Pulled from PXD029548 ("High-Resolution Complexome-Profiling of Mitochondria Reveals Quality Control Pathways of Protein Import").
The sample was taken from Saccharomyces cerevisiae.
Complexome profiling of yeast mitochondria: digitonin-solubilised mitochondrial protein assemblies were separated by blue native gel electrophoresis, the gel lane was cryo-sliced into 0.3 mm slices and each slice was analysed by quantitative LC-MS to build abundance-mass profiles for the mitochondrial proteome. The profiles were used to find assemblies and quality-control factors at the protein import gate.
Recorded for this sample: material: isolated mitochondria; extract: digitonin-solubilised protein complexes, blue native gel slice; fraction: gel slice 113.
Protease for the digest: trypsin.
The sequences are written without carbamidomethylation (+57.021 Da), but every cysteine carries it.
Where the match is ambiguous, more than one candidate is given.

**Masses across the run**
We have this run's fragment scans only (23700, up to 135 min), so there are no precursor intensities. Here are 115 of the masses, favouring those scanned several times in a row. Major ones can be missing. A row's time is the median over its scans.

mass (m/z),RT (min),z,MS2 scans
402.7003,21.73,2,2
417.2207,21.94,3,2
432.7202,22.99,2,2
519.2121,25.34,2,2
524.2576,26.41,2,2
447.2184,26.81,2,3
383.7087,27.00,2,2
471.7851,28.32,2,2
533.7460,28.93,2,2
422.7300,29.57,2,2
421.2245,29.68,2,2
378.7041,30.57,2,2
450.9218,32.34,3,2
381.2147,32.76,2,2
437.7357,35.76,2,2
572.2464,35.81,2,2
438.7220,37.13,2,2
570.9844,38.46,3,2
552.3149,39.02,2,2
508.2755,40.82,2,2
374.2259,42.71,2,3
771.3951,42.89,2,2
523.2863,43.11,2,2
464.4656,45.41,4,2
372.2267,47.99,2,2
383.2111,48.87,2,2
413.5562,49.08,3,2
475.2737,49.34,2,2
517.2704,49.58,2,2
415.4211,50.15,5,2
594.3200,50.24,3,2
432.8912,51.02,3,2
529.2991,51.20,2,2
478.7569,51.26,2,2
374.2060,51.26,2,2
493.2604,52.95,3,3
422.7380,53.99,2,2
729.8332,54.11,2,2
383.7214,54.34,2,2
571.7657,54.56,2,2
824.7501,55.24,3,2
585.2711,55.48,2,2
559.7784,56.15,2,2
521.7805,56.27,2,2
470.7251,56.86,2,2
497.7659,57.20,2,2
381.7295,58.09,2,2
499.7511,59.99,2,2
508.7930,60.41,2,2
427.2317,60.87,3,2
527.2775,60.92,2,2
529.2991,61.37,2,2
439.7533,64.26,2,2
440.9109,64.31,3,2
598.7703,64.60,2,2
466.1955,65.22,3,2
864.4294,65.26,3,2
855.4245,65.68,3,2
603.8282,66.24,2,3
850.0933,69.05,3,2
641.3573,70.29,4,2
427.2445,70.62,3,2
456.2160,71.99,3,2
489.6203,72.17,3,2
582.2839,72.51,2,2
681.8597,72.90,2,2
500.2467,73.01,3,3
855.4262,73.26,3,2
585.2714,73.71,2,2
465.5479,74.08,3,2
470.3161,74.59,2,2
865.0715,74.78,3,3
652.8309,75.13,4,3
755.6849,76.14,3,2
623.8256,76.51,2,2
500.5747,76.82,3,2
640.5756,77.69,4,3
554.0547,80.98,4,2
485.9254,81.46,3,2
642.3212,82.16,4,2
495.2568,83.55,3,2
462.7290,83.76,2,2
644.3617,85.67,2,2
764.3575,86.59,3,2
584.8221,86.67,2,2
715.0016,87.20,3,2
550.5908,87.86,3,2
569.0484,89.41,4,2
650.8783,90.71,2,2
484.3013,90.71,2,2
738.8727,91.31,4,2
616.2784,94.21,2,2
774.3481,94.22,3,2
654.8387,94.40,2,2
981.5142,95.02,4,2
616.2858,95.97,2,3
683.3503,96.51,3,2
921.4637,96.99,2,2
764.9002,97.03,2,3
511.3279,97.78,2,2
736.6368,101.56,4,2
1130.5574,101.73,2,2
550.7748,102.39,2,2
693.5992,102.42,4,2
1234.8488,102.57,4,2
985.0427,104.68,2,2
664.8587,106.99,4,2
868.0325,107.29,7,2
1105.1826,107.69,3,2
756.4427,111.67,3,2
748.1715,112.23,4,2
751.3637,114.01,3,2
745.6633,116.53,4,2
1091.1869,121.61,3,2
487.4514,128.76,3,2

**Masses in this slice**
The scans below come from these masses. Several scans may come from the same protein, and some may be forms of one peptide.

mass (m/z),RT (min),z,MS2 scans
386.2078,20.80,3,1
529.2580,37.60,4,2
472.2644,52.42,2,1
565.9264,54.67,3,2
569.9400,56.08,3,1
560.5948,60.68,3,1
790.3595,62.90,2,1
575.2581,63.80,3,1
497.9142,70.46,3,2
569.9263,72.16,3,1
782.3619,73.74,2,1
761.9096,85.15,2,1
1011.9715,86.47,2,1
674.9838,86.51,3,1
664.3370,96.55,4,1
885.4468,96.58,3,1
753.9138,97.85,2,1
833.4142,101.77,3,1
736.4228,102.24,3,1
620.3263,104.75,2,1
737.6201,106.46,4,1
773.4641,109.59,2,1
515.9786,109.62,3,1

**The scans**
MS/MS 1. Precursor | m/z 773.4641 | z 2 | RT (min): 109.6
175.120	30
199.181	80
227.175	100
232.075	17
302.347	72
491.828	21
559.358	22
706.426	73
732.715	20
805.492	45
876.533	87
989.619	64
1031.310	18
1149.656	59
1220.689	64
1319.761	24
Labelled peaks: 175.120 y1 +R; 559.358 y5; 706.426 y6 +F; 805.492 y7 +V; 876.533 y8 +A; 989.619 y9 +L; 1149.656 y10 +C; 1220.689 y11 +A; 1319.761 y12 +V; 227.175 b2 +LL; 199.181 a2; 232.075 internal AC
Assignment: LLVACLAVFTAVIR
Estimated confidence: 99%

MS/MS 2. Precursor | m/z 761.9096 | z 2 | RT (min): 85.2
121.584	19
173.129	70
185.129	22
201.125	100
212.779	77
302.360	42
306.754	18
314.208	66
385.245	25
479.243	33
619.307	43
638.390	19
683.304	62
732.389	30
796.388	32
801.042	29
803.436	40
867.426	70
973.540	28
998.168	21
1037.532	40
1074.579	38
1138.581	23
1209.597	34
Labelled peaks: 479.243 y5; 683.304 y7 +GM[+15.9949]; 796.388 y8 +L; 867.426 y9 +A; 1037.532 y11 +GI; 1138.581 y12 +T; 201.125 b2 +SL; 314.208 b3 +L; 385.245 b4 +A; 619.307 y7-CH4SO; 732.389 y8-CH4SO; 1074.579 y12-CH4SO; 638.390 b7-H2O; 173.129 a2; 185.129 internal LA
Assignment: SLLATGIALGM[+15.9949]ASSSK
Estimated confidence: 99%

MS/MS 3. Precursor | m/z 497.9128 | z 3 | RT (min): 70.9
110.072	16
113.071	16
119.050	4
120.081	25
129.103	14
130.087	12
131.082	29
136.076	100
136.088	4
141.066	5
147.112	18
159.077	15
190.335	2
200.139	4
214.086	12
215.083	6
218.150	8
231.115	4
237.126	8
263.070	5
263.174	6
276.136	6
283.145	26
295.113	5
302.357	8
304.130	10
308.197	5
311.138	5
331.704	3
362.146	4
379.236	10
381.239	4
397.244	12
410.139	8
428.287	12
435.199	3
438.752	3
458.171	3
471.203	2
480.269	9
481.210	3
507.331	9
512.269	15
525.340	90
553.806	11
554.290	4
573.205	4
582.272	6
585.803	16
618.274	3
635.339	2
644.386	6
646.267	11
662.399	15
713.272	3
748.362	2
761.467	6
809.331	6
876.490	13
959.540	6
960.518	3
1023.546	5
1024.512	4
Labelled peaks: 147.112 y1 +K; 218.150 y2 +A; 428.287 y4 +PL; 525.340 y5 +P; 263.174 y5++; 662.399 y6 +H; 331.704 y6++; 761.467 y7 +V; 381.239 y7++; 876.490 y8 +D; 438.752 y8++; 512.269 y9++ +M[+15.9949]; 585.803 y10++ +F; 159.077 b2 +GT; 129.103 y1-H2O; 130.087 y1-NH3; 200.139 y2-H2O; 480.269 y9-CH4SO++; 553.806 y10-CH4SO++; 141.066 b2-H2O; 304.130 b3-H2O; 131.082 a2; 263.070 internal M[+15.9949]D; 283.145 internal YF-CO; 295.113 internal FM[+15.9949]; 308.197 internal PPL; 311.138 internal YF; 379.236 internal PPLA; 410.139 internal FM[+15.9949]D; 573.205 internal YFM[+15.9949]D; 110.072 immonium H; 120.081 immonium F; 136.076 immonium Y
Assignment: GTYFM[+15.9949]DVHPPLAK
Estimated confidence: 90%

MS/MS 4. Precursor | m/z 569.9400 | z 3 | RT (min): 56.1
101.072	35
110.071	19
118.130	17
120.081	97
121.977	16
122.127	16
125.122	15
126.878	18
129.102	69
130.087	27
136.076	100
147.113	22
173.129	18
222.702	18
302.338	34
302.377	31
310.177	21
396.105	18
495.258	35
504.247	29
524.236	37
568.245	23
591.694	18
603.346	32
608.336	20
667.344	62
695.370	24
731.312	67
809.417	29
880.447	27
Labelled peaks: 147.113 y1 +K; 310.177 y2 +Y; 495.258 y4 +NA; 608.336 y5 +L; 695.370 y6 +S; 809.417 y7 +N; 880.447 y8 +A; 568.245 b4; 731.312 b5 +Y; 129.102 y1-H2O; 130.087 y1-NH3; 504.247 b4-CH4SO; 136.076 immonium Y
Assignment: KYEM[+15.9949]YPANSLNAYK
Estimated confidence: 99%

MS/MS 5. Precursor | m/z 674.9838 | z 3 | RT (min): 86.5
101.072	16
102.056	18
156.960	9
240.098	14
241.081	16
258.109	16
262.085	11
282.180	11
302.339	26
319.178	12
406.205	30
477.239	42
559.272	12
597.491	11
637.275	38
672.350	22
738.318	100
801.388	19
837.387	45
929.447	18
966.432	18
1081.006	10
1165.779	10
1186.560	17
Labelled peaks: 319.178 y3 +SGR; 406.205 y4 +S; 477.239 y5 +A; 637.275 y6 +C; 738.318 y7 +T; 837.387 y8 +V; 966.432 y9 +E; 282.180 b3 +LPA; 672.350 b6 +WGF; 801.388 b7 +E; 929.447 b8 +Q; 1186.560 b10 +QE; 240.098 internal EQ-H2O; 258.109 internal EQ; 262.085 internal TC; 101.072 immonium Q; 102.056 immonium E
Assignment: LPAWGFEQQEVTCASSGR
Estimated confidence: 99%

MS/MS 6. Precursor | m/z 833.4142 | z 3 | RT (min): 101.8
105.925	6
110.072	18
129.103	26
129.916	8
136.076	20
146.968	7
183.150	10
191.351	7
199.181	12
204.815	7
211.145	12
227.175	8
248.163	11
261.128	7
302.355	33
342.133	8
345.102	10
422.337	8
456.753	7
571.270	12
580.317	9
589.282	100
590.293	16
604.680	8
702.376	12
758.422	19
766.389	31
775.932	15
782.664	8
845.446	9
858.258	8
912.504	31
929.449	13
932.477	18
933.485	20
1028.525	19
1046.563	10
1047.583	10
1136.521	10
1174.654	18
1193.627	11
Labelled peaks: 248.163 y2 +TK; 589.282 y5 +PED; 702.376 y6 +L; 912.504 y8 +PL; 456.753 y8++; 580.317 b5; 766.389 b6 +W; 929.449 b7 +Y; 1028.525 b8 +V; 129.103 y1-H2O; 571.270 y5-H2O; 183.150 internal PL-CO; 199.181 internal LL-CO; 211.145 internal PL; 227.175 internal LL; 110.072 immonium H; 136.076 immonium Y
Assignment: HDLTLWYVENNSNPLLPEDTK
Estimated confidence: 90%

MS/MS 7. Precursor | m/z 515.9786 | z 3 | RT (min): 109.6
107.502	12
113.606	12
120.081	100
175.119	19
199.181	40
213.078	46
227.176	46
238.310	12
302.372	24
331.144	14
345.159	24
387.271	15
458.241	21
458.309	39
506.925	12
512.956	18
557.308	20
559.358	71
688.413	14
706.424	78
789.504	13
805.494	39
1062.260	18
Same neutral mass as scan 1, in a different charge state and at about the same time. Recurring here: that scan's b2, y1, y5, y6 and y7.
Labelled peaks: 175.119 y1 +R; 387.271 y3 +VI; 458.309 y4 +A; 559.358 y5 +T; 706.424 y6 +F; 805.494 y7 +V; 227.176 b2 +LL; 557.308 b5 +VAC; 688.413 y6-H2O; 199.181 a2; 331.144 internal VAC; 345.159 internal ACL; 120.081 immonium F
Assignment: LLVACLAVFTAVIR
Estimated confidence: 99%

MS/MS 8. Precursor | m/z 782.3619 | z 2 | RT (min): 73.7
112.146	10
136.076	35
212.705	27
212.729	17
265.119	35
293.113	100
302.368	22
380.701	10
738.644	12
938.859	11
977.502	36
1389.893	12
Labelled peaks: 977.502 y9; 293.113 b2 +YE; 265.119 a2; 136.076 immonium Y
Assignment: YEMYPANSLNAYK
Estimated confidence: 60%

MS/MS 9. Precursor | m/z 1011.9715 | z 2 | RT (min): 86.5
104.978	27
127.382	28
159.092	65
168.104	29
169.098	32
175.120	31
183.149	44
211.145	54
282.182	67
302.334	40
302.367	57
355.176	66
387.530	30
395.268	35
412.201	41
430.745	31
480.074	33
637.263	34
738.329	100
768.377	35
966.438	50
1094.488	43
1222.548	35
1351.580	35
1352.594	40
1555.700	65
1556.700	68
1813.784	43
The same neutral mass as scan 5, at another charge and at about the same time. The peaks in common include scan 5's b3, y6, y7 and y9.
Labelled peaks: 175.120 y1 +R; 637.263 y6; 738.329 y7 +T; 966.438 y9 +EV; 1094.488 y10 +Q; 1222.548 y11 +Q; 1351.580 y12 +E; 1555.700 y14 +GF; 211.145 b2 +LP; 282.182 b3 +A; 183.149 a2; 169.098 internal PA; 355.176 internal PAW; 412.201 internal PAWG; 159.092 immonium W; 1352.594 y12 isotope; 1556.700 y14 isotope
Assignment: LPAWGFEQQEVTCASSGR
Estimated confidence: 99%

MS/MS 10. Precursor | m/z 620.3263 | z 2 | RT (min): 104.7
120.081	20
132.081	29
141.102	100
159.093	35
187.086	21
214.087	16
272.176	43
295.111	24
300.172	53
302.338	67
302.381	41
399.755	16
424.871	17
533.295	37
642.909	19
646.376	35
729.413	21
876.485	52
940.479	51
Labelled peaks: 533.295 y5; 646.376 y6 +I; 940.479 y8 +FM[+15.9949]; 300.172 b2 +LW; 729.413 y7-CH4SO; 876.485 y8-CH4SO; 272.176 a2; 120.081 immonium F; 159.093 immonium W
Assignment: LWFM[+15.9949]IGDLTK
Estimated confidence: 90%

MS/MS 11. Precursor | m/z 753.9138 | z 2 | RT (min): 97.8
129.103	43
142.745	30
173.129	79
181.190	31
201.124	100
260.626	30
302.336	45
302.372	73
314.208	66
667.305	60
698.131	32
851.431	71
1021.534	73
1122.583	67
Compared with scan 2, the neutral mass is about 15.99 Da lighter. Recurring here: scan 2's b2 and b3. Shifted by that mass: scan 2's y7 to 667.305, y9 to 851.431, y11 to 1021.534, y12 to 1122.583.
Labelled peaks: 667.305 y7; 851.431 y9 +AL; 1021.534 y11 +GI; 1122.583 y12 +T; 201.124 b2 +SL; 314.208 b3 +L; 129.103 y1-H2O; 173.129 a2
Assignment: SLLATGIALGMASSSK
Estimated confidence: 90%

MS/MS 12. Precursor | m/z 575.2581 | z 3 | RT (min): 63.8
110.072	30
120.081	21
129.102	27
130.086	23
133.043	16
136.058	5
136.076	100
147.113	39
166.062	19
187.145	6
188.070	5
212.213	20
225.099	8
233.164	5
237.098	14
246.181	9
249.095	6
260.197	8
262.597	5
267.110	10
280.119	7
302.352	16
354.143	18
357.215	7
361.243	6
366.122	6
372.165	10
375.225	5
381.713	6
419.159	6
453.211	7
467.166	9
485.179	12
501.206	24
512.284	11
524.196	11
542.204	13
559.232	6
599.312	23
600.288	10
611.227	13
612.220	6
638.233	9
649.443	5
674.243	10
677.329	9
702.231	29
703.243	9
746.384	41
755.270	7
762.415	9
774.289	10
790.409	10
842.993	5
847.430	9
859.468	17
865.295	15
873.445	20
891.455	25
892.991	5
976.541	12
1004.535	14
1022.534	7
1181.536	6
Labelled peaks: 147.113 y1 +K; 246.181 y2 +V; 375.225 y3 +E; 512.284 y4 +H; 599.312 y5 +S; 746.384 y6 +F; 859.468 y7 +L; 1022.534 y8 +Y; 166.062 b1 +[+27.9949]-H; 237.098 b2 +A; 485.179 b4 +M[+15.9949]T; 542.204 b5 +G; 702.231 b6 +C; 865.295 b7 +Y; 129.102 y1-H2O; 130.086 y1-NH3; 357.215 y3-H2O; 1004.535 y8-H2O; 366.122 b3-H2O; 467.166 b4-H2O; 524.196 b5-H2O; 262.597 b5-H2O++; 638.233 b6-CH4SO; 674.243 a6; 225.099 internal SH; 267.110 internal HE; 354.143 internal SHE; 372.165 internal FSH; 453.211 internal SHEV; 501.206 internal FSHE; 110.072 immonium H; 120.081 immonium F; 133.043 immonium C(cam); 136.076 immonium Y
Assignment: [+27.9949]-HAM[+15.9949]TGCYLFSHEVK
Estimated confidence: 85%

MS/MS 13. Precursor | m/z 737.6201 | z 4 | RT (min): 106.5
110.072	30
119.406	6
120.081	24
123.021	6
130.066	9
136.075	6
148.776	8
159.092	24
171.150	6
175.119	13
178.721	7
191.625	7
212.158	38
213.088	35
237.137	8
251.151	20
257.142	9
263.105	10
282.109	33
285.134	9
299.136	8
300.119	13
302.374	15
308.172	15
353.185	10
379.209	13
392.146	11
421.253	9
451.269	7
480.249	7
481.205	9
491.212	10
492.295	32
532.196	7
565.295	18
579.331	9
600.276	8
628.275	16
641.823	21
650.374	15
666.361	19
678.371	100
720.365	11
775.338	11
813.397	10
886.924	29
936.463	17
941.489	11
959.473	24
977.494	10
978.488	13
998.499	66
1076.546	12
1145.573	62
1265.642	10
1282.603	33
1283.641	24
Labelled peaks: 175.119 y1 +R; 451.269 y3 +YI; 579.331 y4 +Q; 666.361 y5 +S; 941.489 y8 +GFA; 998.499 y9 +G; 1145.573 y10 +F; 641.823 y11++ +H; 813.397 y14++ +DEV; 886.924 y15++ +F; 936.463 y16++ +V; 251.151 b2 +LH; 308.172 b3 +G; 421.253 b4 +L; 492.295 b5 +A; 678.371 b6 +W; 977.494 b9 +PDS; 1076.546 b10 +V; 720.365 y6-NH3; 379.209 b7-H2O++; 959.473 b9-H2O; 480.249 b9-H2O++; 213.088 internal PD; 237.137 internal VH; 257.142 internal HF-CO; 263.105 internal FD; 282.109 internal PDS-H2O; 285.134 internal HF; 300.119 internal PDS; 392.146 internal FDE; 481.205 internal DEVH; 110.072 immonium H; 120.081 immonium F; 136.075 immonium Y; 159.092 immonium W
Assignment: LHGLAWPDSVVFDEVHFGGFASQYIR
Estimated confidence: 99%

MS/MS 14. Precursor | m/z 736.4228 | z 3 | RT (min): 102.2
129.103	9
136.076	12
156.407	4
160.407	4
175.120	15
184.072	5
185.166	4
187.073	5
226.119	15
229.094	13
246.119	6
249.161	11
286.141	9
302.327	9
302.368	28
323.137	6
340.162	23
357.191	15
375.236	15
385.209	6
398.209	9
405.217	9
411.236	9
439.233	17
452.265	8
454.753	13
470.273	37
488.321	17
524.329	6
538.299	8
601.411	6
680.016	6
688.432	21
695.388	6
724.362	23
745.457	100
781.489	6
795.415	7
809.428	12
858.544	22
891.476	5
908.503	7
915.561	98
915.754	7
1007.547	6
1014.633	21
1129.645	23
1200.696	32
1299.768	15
Labelled peaks: 175.120 y1 +R; 375.236 y3 +SL; 488.321 y4 +I; 601.411 y5 +I; 688.432 y6 +S; 745.457 y7 +G; 858.544 y8 +I; 915.561 y9 +G; 1014.633 y10 +V; 1200.696 y12 +AD; 1299.768 y13 +V; 229.094 b2 +NN; 357.191 b3 +K; 470.273 b4 +I; 695.388 b6 +PQ; 809.428 b7 +N; 405.217 b7++; 908.503 b8 +V; 454.753 b8++; 340.162 b3-NH3; 452.265 b4-H2O; 891.476 b8-NH3; 795.415 b16-NH3++; 187.073 internal AD; 226.119 internal PQ; 286.141 internal VAD; 385.209 internal VVAD; 439.233 internal PQNV; 538.299 internal PQNVV
Assignment: NNKIPQNVVADVGIGSIISLR
Estimated confidence: 99%

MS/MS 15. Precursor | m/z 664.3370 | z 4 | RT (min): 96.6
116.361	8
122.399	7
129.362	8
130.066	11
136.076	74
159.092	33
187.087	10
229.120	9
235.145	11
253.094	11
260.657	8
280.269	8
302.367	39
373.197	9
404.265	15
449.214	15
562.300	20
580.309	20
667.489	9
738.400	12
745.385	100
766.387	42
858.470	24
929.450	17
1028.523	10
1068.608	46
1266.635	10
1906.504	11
Compared with scan 6, the neutral mass is about 156.10 Da heavier. The peaks in common include scan 6's b5, b6, b7 and b8. Moved by the same mass: that scan's y2 to 404.265 (y3 here), y5 to 745.385 (y6 here), y6 to 858.470 (y7 here), y8 to 1068.608 (y9 here).
Labelled peaks: 404.265 y3 +TKR; 745.385 y6 +PED; 373.197 y6++; 858.470 y7 +L; 1068.608 y9 +PL; 253.094 b2 +HD; 580.309 b5 +LTL; 766.387 b6 +W; 929.450 b7 +Y; 1028.523 b8 +V; 449.214 b4-H2O; 562.300 b5-H2O; 738.400 a6; 229.120 internal DL; 136.076 immonium Y; 159.092 immonium W
Assignment: HDLTLWYVENNSNPLLPEDTKR
Estimated confidence: 90%

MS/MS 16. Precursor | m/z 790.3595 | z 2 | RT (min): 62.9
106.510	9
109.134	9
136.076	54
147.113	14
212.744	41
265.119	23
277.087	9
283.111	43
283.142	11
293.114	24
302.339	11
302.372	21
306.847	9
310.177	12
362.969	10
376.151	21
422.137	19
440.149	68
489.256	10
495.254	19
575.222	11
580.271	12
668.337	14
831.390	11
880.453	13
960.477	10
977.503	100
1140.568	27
Against scan 4, the neutral mass is about 128.09 Da lighter. The peaks in common include that scan's y1, y2, y4 and y8. Shifted by that mass: that scan's b4 to 440.149 (b3 here).
Labelled peaks: 147.113 y1 +K; 310.177 y2 +Y; 495.254 y4 +NA; 880.453 y8; 977.503 y9 +P; 489.256 y9++; 1140.568 y10 +Y; 293.114 b2 +YE; 440.149 b3 +M[+15.9949]; 960.477 y9-NH3; 376.151 b3-CH4SO; 422.137 b3-H2O; 265.119 a2; 277.087 internal EM[+15.9949]; 283.142 internal PAN; 136.076 immonium Y
Assignment: YEM[+15.9949]YPANSLNAYK
Estimated confidence: 99%

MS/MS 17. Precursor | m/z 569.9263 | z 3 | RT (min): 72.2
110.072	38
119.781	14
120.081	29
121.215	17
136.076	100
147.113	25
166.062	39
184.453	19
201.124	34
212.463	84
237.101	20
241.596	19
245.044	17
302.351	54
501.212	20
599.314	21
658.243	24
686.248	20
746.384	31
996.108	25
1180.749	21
Labelled peaks: 147.113 y1 +K; 599.314 y5; 746.384 y6 +F; 166.062 b1 +[+27.9949]-H; 237.101 b2 +A; 686.248 b6; 658.243 a6; 501.212 internal FSHE; 110.072 immonium H; 120.081 immonium F; 136.076 immonium Y
Assignment: [+27.9949]-HAMTGCYLFSHEVK
Estimated confidence: 40%

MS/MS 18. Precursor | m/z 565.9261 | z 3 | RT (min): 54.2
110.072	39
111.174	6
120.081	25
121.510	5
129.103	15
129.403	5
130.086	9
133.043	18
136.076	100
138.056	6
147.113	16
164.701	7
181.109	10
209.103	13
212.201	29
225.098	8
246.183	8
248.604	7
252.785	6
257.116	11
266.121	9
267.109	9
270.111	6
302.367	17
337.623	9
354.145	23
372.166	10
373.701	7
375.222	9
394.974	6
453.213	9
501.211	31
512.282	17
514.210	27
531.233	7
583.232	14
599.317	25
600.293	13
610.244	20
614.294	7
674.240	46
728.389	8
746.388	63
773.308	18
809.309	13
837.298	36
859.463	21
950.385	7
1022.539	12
Against scan 12, the neutral mass is about 28.00 Da lighter. Shared peaks include scan 12's y1, y2, y3, y4, y5, y6, y7 and y8. Moved by the same mass: that scan's b2 to 209.103, b5 to 514.210, b6 to 674.240, b7 to 837.298.
Labelled peaks: 147.113 y1 +K; 246.183 y2 +V; 375.222 y3 +E; 512.282 y4 +H; 599.317 y5 +S; 746.388 y6 +F; 373.701 y6++; 859.463 y7 +L; 1022.539 y8 +Y; 209.103 b2 +HA; 514.210 b5 +M[+15.9949]TG; 674.240 b6 +C; 337.623 b6++; 837.298 b7 +Y; 950.385 b8 +L; 129.103 y1-H2O; 130.086 y1-NH3; 248.604 b5-H2O++; 610.244 b6-CH4SO; 773.308 b7-CH4SO; 181.109 a2; 809.309 a7; 225.098 internal SH; 267.109 internal HE; 372.166 internal FSH; 453.213 internal SHEV; 501.211 internal FSHE; 110.072 immonium H; 120.081 immonium F; 133.043 immonium C(cam); 136.076 immonium Y
Assignment: HAM[+15.9949]TGCYLFSHEVK
Estimated confidence: 99%

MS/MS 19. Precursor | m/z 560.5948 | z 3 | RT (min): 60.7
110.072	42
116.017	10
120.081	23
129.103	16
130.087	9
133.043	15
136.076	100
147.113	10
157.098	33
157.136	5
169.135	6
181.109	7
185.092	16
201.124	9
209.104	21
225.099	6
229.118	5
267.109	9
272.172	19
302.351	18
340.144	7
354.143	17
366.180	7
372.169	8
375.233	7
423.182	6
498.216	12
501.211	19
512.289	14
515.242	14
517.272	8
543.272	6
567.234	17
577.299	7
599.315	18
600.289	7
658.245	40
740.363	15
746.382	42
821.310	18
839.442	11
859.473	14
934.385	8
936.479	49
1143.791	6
Against scan 18, this peptide measures about 15.99 Da lighter. Shared peaks include that scan's b2, y1, y4, y5, y6 and y7. Shifted by that mass: scan 18's b5 to 498.216, b6 to 658.245, b7 to 821.310, b8 to 934.385.
Labelled peaks: 147.113 y1 +K; 512.289 y4 +HEV; 599.315 y5 +S; 746.382 y6 +F; 859.473 y7 +L; 209.104 b2 +HA; 340.144 b3 +M; 498.216 b5 +TG; 658.245 b6 +C; 821.310 b7 +Y; 934.385 b8 +L; 129.103 y1-H2O; 130.087 y1-NH3; 423.182 b4-H2O; 181.109 a2; 201.124 internal EV-CO; 225.099 internal SH; 229.118 internal EV; 267.109 internal HE; 354.143 internal SHE; 366.180 internal HEV; 372.169 internal FSH; 501.211 internal FSHE; 110.072 immonium H; 120.081 immonium F; 133.043 immonium C(cam); 136.076 immonium Y
Assignment: HAMTGCYLFSHEVK
Estimated confidence: 99%

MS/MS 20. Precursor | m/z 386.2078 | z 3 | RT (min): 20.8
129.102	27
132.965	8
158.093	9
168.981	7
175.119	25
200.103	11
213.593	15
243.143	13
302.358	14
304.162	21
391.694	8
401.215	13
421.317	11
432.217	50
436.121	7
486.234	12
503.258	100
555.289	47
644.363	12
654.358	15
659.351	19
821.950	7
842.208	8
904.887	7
Labelled peaks: 175.119 y1 +R; 304.162 y2 +E; 432.217 y3 +Q; 503.258 y4 +A; 659.351 y6 +GV; 243.143 b2 +KN; 401.215 b4 +SA; 555.289 b6 +PG; 654.358 b7 +V; 158.093 y1-NH3; 486.234 y4-NH3; 200.103 internal AQ
Assignment: KNSAPGVAQER
Estimated confidence: 99%

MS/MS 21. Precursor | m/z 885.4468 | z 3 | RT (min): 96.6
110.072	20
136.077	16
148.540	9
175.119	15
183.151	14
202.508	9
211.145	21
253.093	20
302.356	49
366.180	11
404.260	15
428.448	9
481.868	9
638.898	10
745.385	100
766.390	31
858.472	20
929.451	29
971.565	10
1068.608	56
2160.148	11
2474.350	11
Same neutral mass as scan 15, in a different charge state and at about the same time. Recurring here: scan 15's b2, b6, b7, y3, y6, y7 and y9.
Labelled peaks: 175.119 y1 +R; 404.260 y3 +TK; 745.385 y6 +PED; 858.472 y7 +L; 971.565 y8 +L; 1068.608 y9 +P; 253.093 b2 +HD; 366.180 b3 +L; 766.390 b6 +TLW; 929.451 b7 +Y; 183.151 internal PL-CO; 211.145 internal PL; 110.072 immonium H; 136.077 immonium Y
Assignment: HDLTLWYVENNSNPLLPEDTKR
Estimated confidence: 90%

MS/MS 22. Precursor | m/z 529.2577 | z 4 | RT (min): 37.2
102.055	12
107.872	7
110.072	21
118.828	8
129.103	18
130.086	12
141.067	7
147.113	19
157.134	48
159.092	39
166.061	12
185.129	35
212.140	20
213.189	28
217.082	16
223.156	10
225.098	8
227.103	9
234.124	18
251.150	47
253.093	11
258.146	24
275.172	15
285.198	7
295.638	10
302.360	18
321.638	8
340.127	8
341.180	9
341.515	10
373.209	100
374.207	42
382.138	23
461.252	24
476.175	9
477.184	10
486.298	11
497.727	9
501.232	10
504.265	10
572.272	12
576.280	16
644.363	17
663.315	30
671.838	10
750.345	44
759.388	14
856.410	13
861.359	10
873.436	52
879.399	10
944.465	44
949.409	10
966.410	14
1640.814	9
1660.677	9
Labelled peaks: 147.113 y1 +K; 275.172 y2 +Q; 461.252 y3 +W; 576.280 y4 +D; 663.315 y5 +S; 750.345 y6 +S; 879.399 y7 +E; 966.410 y8 +S; 251.150 b2 +LH; 295.638 b5++ +SHD; 129.103 y1-H2O; 130.086 y1-NH3; 258.146 y2-NH3; 861.359 y7-H2O; 223.156 a2; 340.127 internal SHD; 477.184 internal HSHD; 102.055 immonium E; 110.072 immonium H; 159.092 immonium W
Assignment: LHSHDHKPPVSESSDWQK
Estimated confidence: 99%
Another precursor seems to contribute: IANDSAIPEK/2 at m/z 529.28, with 185.129 b2; 373.209 y3; 501.232 b5; 572.272 b6; 644.363 y6; 759.388 y7; 873.436 y8; 944.465 y9

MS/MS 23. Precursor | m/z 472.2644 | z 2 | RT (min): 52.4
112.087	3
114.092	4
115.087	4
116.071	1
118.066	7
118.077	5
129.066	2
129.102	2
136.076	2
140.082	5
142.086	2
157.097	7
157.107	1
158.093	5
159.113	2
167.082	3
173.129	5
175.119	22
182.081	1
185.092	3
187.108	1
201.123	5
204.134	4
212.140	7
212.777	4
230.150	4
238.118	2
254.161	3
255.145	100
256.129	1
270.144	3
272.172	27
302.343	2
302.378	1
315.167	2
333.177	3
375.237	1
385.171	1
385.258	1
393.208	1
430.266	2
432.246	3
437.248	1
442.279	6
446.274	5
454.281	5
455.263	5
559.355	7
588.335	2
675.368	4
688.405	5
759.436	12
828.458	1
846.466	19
Labelled peaks: 175.119 y1 +R; 375.237 y3 +SL; 446.274 y4 +A; 559.355 y5 +L; 688.405 y6 +E; 759.436 y7 +A; 846.466 y8 +S; 185.092 b2 +PS; 256.129 b3 +A; 385.171 b4 +E; 157.107 y1-H2O; 158.093 y1-NH3; 828.458 y8-H2O; 167.082 b2-H2O; 238.118 b3-H2O; 157.097 a2; 112.087 immonium R-NH3
Assignment: PSAELASLR
Estimated confidence: 99%

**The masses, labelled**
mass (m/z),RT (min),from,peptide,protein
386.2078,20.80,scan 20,KNSAPGVAQER,PMT1
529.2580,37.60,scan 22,LHSHDHKPPVSESSDWQK,PMT1
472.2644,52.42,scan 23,PSAELASLR,PMT1
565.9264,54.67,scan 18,HAM[+15.9949]TGCYLFSHEVK,PMT1
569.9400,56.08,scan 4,KYEM[+15.9949]YPANSLNAYK,PMT1
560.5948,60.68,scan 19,HAMTGCYLFSHEVK,PMT1
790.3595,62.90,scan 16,YEM[+15.9949]YPANSLNAYK,PMT1
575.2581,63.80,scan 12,[+27.9949]-HAM[+15.9949]TGCYLFSHEVK,PMT1
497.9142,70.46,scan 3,GTYFM[+15.9949]DVHPPLAK,PMT1
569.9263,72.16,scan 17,[+27.9949]-HAMTGCYLFSHEVK (only a guess),"PMT1, if the peptide is right"
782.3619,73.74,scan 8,YEMYPANSLNAYK (uncertain),"PMT1, if the peptide is right"
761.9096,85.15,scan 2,SLLATGIALGM[+15.9949]ASSSK,PMT1
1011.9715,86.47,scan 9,LPAWGFEQQEVTCASSGR,PMT1
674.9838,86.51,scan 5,LPAWGFEQQEVTCASSGR,PMT1
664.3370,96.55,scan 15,HDLTLWYVENNSNPLLPEDTKR,PMT1
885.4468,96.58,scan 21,HDLTLWYVENNSNPLLPEDTKR,PMT1
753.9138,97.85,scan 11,SLLATGIALGMASSSK,PMT1
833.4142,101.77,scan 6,HDLTLWYVENNSNPLLPEDTK,PMT1
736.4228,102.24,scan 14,NNKIPQNVVADVGIGSIISLR,PMT1
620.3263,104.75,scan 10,LWFM[+15.9949]IGDLTK,PMT1
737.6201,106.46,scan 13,LHGLAWPDSVVFDEVHFGGFASQYIR,PMT1
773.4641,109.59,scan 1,LLVACLAVFTAVIR,PMT1
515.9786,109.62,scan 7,LLVACLAVFTAVIR,PMT1

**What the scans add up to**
- Scans 1, 2, 3, 4, 5, 6, 7, 9, 10, 11, 12, 13, 14, 15, 16, 18, 19, 20, 21, 22 and 23: 15 peptides of Dolichyl-phosphate-mannose--protein mannosyltransferase 1 (PMT1, P33775). These scans cover residues 34-42, 51-103, 205-234, 252-261, 316-336, 408-425, 450-460 and 472-525 of its 817 residues. Scans 8 and 17 may belong here too.